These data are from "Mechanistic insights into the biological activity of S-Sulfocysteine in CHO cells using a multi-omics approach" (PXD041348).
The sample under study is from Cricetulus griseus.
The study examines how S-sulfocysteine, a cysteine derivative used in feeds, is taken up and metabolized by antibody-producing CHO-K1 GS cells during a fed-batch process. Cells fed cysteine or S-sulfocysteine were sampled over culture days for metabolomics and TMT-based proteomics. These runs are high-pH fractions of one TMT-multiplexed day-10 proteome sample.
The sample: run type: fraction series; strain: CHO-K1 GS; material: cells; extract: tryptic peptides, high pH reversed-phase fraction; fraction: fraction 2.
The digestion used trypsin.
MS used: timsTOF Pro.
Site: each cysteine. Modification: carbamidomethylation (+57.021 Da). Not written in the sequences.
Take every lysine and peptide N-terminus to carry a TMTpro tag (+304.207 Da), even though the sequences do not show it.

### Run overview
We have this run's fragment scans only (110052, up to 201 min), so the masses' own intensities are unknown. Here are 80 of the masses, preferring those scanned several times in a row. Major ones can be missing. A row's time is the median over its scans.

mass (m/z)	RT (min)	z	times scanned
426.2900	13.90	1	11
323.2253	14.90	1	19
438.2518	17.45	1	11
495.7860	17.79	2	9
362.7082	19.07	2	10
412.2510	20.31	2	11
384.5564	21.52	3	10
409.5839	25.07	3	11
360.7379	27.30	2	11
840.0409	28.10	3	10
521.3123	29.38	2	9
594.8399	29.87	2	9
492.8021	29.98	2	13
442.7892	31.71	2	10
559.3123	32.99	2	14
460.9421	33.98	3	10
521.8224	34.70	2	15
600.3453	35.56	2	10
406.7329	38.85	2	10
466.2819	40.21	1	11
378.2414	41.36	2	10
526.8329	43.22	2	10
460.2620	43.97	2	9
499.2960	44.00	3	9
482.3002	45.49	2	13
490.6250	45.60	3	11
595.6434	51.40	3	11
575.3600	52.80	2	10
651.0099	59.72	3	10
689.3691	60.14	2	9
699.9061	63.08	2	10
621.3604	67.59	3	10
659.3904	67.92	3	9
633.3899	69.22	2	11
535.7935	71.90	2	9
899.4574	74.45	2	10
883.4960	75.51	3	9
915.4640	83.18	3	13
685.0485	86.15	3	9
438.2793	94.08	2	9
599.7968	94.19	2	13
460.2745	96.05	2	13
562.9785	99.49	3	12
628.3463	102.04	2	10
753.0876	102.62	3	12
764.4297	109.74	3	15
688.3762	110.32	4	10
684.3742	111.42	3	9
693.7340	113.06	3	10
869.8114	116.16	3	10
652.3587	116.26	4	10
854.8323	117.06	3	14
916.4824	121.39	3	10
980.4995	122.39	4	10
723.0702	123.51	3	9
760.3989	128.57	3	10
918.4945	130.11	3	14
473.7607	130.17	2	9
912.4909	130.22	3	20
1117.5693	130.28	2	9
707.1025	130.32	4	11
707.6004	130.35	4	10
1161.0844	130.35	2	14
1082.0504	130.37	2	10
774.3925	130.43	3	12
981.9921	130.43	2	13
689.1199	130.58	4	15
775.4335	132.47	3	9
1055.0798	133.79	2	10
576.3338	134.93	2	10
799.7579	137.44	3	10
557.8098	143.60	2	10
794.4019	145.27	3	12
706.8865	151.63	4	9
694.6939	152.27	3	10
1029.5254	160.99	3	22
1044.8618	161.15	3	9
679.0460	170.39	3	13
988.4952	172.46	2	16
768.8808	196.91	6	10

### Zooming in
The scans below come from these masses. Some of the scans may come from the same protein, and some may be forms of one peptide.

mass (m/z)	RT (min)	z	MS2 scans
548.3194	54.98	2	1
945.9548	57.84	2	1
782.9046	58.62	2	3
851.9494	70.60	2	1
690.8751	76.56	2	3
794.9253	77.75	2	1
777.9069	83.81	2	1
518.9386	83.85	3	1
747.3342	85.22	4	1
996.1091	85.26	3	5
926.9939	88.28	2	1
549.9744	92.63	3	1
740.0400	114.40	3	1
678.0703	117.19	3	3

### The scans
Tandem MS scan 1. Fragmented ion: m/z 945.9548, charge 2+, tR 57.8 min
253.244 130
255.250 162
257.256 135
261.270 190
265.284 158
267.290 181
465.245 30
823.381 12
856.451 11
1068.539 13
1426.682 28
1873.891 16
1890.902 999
Interpretation: CPTCPDACSSK - good
Fragment ions: precursor (1890.902); b_1 (465.245); y_10 (1426.682); y_7 (1068.539); b_4 (823.381); y_5 (856.451)

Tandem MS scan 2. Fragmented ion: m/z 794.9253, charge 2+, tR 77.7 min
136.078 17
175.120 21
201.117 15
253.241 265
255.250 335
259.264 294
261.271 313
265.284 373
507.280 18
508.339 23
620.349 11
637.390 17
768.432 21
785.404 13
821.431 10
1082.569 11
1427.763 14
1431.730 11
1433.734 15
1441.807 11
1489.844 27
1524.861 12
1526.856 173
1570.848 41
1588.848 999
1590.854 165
Interpretation: SDLSNMEGK - good
Fragment ions: precursor (1588.848); y_2 (508.339); y_4 (768.432); b_2 (507.280); y_3 (637.390); y_7 (1082.569); b_3 (620.349); b_5 (821.431)

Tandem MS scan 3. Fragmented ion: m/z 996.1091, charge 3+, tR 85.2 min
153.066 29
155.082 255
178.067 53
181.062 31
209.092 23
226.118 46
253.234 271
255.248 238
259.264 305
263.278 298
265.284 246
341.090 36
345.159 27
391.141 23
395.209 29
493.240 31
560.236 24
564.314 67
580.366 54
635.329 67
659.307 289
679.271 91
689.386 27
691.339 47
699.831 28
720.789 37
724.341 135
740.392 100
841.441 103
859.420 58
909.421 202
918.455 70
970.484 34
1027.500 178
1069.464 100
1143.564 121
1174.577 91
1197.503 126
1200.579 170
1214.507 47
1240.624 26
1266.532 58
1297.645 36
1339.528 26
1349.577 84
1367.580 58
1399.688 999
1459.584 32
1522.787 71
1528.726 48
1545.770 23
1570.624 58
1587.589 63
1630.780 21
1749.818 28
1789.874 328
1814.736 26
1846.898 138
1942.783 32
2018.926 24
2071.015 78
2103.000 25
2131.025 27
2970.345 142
Interpretation: CVCGQCQCTEPGAFGETCEK - firm
Fragment ions: y_10 (1399.688); b_5 (909.421); y_6 (1027.500); b_3 (724.341); b_7 (1197.503); y_4 (841.441); b_6 (1069.464); y_3 (740.392); y_7 (1174.577); b_2 (564.314); b_10-NH3 (1570.624); y_2 (580.366); y_11 (1528.726); y_10-H2O++ (691.339); int PGA (226.118); y_5 (970.484); b_14-NH3 (1942.783); b_8-H2O (1339.528)

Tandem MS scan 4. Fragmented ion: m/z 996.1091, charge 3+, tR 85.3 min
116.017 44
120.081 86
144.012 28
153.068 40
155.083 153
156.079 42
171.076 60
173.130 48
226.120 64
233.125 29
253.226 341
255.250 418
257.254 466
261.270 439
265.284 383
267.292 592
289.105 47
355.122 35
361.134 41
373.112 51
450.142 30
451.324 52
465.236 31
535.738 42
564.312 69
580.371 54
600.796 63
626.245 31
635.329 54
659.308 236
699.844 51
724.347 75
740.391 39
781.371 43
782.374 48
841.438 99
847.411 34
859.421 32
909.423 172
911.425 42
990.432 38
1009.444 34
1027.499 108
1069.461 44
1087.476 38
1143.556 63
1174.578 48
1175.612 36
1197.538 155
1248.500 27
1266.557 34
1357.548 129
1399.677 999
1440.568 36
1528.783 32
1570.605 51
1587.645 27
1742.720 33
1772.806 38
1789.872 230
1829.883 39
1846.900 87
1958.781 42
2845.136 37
The same precursor as scan 3 and at about the same time. Shared peaks include scan 3's b_5, b_6, y_2, y_3, y_4, y_6, y_7 and y_10.
Interpretation: CVCGQCQCTEPGAFGETCEK - firm
Fragment ions: y_10 (1399.677); b_5 (909.423); b_8 (1357.548); y_6 (1027.499); y_4 (841.438); immonium F (120.081); b_3 (724.347); b_2 (564.312); int PGA (226.120); y_2 (580.371); y_1 (451.324); b_10-NH3 (1570.605); y_7 (1174.578); b_6 (1069.461); b_4 (781.371); y_3 (740.391); y_13-NH3 (1772.806); precursor-NH3+++ (990.432); b_9-H2O (1440.568); b_1 (465.236); b_10 (1587.645)

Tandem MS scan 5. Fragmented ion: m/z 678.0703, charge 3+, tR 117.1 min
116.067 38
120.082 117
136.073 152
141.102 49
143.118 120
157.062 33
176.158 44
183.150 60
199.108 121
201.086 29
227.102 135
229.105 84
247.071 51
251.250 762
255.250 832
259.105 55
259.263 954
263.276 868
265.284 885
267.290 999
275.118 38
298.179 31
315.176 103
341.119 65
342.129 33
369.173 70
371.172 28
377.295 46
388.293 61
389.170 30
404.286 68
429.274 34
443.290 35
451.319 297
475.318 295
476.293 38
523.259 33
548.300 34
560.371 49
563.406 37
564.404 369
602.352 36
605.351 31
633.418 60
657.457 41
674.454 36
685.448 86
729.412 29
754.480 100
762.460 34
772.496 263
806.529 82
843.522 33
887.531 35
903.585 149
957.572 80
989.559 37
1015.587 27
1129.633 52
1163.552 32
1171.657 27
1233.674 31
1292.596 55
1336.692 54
Interpretation: VAPLSNAGDPEIIK - firm
Fragment ions: y_2 (564.404); y_1 (451.319); b_2 (475.318); b_5 (772.496); y_5 (903.585); b_5-H2O (754.480); b_4 (685.448); y_4 (806.529); b_7 (957.572); b_1 (404.286); b_9 (1129.633); y_5-H2O++ (443.290)

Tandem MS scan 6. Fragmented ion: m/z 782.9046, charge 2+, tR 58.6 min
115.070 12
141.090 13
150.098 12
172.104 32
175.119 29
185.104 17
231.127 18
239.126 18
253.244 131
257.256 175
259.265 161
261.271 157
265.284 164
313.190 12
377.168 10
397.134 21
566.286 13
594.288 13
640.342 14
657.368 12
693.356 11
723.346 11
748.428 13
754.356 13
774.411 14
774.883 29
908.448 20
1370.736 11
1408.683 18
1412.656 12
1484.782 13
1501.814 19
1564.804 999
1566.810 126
Interpretation: CEVQSPGQSLR - good
Fragment ions: precursor (1564.804); y_1 (175.119); b_5 (908.448); y_6-NH3 (640.342); b_2 (594.288); y_6 (657.368); b_3 (693.356)

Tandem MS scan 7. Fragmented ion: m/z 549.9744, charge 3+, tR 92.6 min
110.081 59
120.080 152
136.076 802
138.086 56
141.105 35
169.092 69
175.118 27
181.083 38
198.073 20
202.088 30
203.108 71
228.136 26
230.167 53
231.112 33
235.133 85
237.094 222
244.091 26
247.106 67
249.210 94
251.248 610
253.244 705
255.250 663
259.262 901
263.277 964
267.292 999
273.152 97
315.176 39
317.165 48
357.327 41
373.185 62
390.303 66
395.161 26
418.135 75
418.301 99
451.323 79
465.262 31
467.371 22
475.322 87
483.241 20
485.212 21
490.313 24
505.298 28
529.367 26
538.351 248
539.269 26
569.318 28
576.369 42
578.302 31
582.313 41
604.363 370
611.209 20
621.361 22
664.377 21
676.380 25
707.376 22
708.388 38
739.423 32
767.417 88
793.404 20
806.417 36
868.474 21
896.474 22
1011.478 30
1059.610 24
Interpretation: LGEYEDVSK - firm
Fragment ions: immonium Y (136.076); b_3 (604.363); y_2 (538.351); b_1 (418.301); b_4 (767.417); b_2 (475.322); y_1 (451.323); a_1 (390.303); a_3 (576.369); y_7-H2O++ (578.302); b_6 (1011.478); b_5 (896.474); a_5 (868.474)

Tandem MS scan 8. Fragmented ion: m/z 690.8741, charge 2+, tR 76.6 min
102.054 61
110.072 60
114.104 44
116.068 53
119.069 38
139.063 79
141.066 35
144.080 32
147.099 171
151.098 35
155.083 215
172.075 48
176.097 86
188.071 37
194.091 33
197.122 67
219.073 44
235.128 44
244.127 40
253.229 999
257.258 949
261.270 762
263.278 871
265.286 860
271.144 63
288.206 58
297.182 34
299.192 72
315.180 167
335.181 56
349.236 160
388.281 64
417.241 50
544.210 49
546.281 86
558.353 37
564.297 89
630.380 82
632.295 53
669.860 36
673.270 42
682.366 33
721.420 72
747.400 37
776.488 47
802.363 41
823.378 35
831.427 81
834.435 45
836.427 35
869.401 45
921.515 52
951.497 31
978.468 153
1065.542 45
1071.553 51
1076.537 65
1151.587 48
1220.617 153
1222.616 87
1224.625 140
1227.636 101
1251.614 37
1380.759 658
Interpretation: VGPYNEELR - good
Fragment ions: y_4 (546.281); b_4 (721.420); b_7-NH3 (1076.537); immonium E (102.054); y_2 (288.206); y_3 (417.241); b_3 (558.353); y_6 (823.378); precursor-NH3++ (682.366)

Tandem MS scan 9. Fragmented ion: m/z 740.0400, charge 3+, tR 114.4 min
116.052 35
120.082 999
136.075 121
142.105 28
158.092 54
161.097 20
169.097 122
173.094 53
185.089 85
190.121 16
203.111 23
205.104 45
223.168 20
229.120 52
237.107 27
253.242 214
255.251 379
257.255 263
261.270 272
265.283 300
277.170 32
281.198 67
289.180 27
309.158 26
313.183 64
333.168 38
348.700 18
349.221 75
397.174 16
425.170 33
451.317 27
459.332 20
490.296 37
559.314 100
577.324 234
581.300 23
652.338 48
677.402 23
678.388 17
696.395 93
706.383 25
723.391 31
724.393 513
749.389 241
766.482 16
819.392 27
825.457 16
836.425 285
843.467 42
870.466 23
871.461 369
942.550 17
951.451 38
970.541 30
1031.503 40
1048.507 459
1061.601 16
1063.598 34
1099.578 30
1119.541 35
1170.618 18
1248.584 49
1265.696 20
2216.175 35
Interpretation: GQSFFVEAPDSPATAAYR - firm
Fragment ions: immonium F (120.082); b_4 (724.393); y_10 (1048.507); b_5 (871.461); y_8 (836.425); y_7 (749.389); b_3 (577.324); int AP (169.097); immonium Y (136.075); b_3-H2O (559.314); a_4 (696.395); y_1-NH3 (158.092); int VE (229.120); y_12 (1248.584); y_6 (652.338); a_5 (843.467); y_9 (951.451); b_2 (490.296); y_11 (1119.541); b_6 (970.541); b_7 (1099.578); y_8-NH3 (819.392); b_4-H2O (706.383); y_5 (581.300); b_8 (1170.618); int PDSP (397.174)

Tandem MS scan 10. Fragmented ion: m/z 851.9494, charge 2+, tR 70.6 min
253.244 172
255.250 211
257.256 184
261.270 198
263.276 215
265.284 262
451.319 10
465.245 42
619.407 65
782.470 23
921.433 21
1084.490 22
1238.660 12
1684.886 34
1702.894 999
Interpretation: CPETEYPAK - good
Fragment ions: precursor (1702.894); y_3 (619.407); b_1 (465.245); y_4 (782.470); b_6 (1084.490); b_5 (921.433); y_8 (1238.660); y_1 (451.319)

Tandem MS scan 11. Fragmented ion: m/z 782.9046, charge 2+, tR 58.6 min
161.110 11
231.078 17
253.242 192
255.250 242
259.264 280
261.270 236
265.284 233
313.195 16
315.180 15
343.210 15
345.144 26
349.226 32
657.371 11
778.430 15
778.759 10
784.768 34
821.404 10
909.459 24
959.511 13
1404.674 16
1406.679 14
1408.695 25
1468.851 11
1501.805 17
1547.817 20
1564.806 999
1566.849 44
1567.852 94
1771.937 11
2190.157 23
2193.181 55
Interpretation: CEVQSPGQSLR - tentative
Fragment ions: precursor (1564.806); y_6 (657.371); b_4 (821.404)

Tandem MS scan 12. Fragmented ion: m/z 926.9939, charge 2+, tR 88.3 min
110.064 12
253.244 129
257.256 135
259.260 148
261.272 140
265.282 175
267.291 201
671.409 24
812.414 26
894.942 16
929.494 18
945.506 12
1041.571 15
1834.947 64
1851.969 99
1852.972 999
Interpretation: YETNPCIGYK - tentative
Fragment ions: precursor (1852.972); b_4 (812.414); y_3 (671.409); y_6 (1041.571)

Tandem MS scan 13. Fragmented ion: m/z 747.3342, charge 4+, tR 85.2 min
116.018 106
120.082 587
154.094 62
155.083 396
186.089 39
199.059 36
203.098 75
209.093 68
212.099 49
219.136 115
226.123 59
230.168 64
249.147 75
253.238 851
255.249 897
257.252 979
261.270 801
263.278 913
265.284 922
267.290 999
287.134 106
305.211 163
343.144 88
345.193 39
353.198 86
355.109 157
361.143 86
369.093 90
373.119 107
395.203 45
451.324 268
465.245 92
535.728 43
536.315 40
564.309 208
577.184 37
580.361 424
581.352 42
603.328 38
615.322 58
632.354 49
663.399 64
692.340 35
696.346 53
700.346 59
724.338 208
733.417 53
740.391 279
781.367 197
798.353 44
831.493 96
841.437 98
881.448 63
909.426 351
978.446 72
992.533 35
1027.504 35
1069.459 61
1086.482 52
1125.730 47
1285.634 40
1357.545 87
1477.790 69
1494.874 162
Same neutral mass as scan 3, at another charge and at about the same time. Shared peaks include that scan's b_2, b_3, b_5, b_6, y_2, y_3, y_4 and y_6.
Interpretation: CVCGQCQCTEPGAFGETCEK - firm
Fragment ions: immonium F (120.082); y_2 (580.361); b_5 (909.426); y_3 (740.391); y_1 (451.324); b_3 (724.338); b_2 (564.309); b_4 (781.367); y_4 (841.437); b_1 (465.245); b_8 (1357.545); b_6 (1069.459); y_10++ (700.346); a_3 (696.346); a_2 (536.315); int QCQC (577.184); y_6 (1027.504)

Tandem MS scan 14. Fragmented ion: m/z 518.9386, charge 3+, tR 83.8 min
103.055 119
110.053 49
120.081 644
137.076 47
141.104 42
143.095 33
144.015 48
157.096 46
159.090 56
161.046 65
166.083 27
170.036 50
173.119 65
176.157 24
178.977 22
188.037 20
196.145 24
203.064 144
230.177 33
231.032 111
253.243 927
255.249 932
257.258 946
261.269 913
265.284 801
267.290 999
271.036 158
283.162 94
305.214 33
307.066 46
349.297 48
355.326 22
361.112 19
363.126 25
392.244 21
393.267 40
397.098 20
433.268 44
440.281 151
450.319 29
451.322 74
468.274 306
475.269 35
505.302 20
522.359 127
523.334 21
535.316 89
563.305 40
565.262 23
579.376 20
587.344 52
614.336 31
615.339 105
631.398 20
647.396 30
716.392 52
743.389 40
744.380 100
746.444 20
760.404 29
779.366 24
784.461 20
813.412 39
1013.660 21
Interpretation: YFECEAK - good
Fragment ions: immonium F (120.081); b_1 (468.274); a_1 (440.281); y_2 (522.359); b_2 (615.339); b_3 (744.380); y_1 (451.322); a_3 (716.392); a_2 (587.344); whole tag (305.214)

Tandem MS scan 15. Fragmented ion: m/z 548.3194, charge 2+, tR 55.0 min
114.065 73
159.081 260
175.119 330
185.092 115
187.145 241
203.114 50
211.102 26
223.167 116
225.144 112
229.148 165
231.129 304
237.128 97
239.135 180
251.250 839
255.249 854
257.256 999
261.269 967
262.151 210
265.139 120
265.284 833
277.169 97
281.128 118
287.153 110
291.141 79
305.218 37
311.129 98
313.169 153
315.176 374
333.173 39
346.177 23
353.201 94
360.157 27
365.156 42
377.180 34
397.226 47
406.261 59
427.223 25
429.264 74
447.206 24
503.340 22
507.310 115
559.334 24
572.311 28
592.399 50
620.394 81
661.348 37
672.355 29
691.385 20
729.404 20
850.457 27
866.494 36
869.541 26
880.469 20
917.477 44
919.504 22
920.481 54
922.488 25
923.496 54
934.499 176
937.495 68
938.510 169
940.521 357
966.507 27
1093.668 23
Interpretation: TTLVDSR - good
Fragment ions: y_1 (175.119); y_2 (262.151); b_2 (507.310); b_3 (620.394); b_1 (406.261); a_3 (592.399); y_3 (377.180)

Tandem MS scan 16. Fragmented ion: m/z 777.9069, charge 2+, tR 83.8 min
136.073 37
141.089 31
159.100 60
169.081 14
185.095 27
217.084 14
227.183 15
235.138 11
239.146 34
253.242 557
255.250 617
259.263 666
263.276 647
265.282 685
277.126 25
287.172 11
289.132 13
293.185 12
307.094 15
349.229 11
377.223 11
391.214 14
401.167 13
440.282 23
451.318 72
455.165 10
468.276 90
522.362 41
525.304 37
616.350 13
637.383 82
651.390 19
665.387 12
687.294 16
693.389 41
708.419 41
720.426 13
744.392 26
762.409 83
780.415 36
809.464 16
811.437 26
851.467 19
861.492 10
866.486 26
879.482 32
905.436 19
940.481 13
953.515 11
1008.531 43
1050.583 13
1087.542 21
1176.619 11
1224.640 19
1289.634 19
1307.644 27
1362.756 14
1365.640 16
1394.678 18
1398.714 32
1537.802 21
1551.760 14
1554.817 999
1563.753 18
The same neutral mass as scan 14, at another charge and at about the same time. Shared peaks include that scan's b_1, b_3, y_1 and y_2.
Interpretation: YFECEAK - good
Fragment ions: precursor (1554.817); b_1 (468.276); y_1 (451.318); y_2 (522.362); immonium Y (136.073); b_3 (744.392); y_4 (811.437); a_1 (440.282); y_6 (1087.542); y_3 (651.390); y_5 (940.481)

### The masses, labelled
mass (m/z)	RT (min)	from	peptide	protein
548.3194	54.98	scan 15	TTLVDSR	Seh1l
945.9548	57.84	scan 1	CPTCPDACSSK	Integrin beta (A0A8C2MXH5)
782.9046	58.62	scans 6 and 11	CEVQSPGQSLR	Tbcb
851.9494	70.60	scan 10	CPETEYPAK	Nrdc
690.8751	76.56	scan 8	VGPYNEELR	Tbcb
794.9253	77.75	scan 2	SDLSNMEGK	Nrdc
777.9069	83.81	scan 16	YFECEAK	Tbcb
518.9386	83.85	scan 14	YFECEAK	Tbcb
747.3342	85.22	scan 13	CVCGQCQCTEPGAFGETCEK	Integrin beta (A0A8C2MXH5)
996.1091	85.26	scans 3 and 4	CVCGQCQCTEPGAFGETCEK	Integrin beta (A0A8C2MXH5)
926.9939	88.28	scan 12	YETNPCIGYK (uncertain)	Integrin beta (A0A8C2MXH5), if the peptide is right
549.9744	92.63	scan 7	LGEYEDVSK	Tbcb
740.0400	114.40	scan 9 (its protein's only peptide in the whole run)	GQSFFVEAPDSPATAAYR	NUBP1 (rests on one peptide)
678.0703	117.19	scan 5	VAPLSNAGDPEIIK	Nrdc

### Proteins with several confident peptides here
- Scans 1, 3, 4 and 13: 2 peptides of Integrin beta (A0A8C2MXH5). These scans cover residues 608-638 of its 799 residues. Scan 12 may belong here too.
- Scans 2, 5 and 10: 3 peptides of Nardilysin (Nrdc, A0A8C2MUW3). These scans cover residues 91-104, 127-135 and 734-742 of its 1210 residues.
- Scans 6, 7, 8, 14 and 16: 4 peptides of Tubulin-folding cofactor B (Tbcb, A0A9J7GNU9). These scans cover residues 95-103, 130-138, 165-175 and 213-219 of its 244 residues. Scan 11 may belong here too.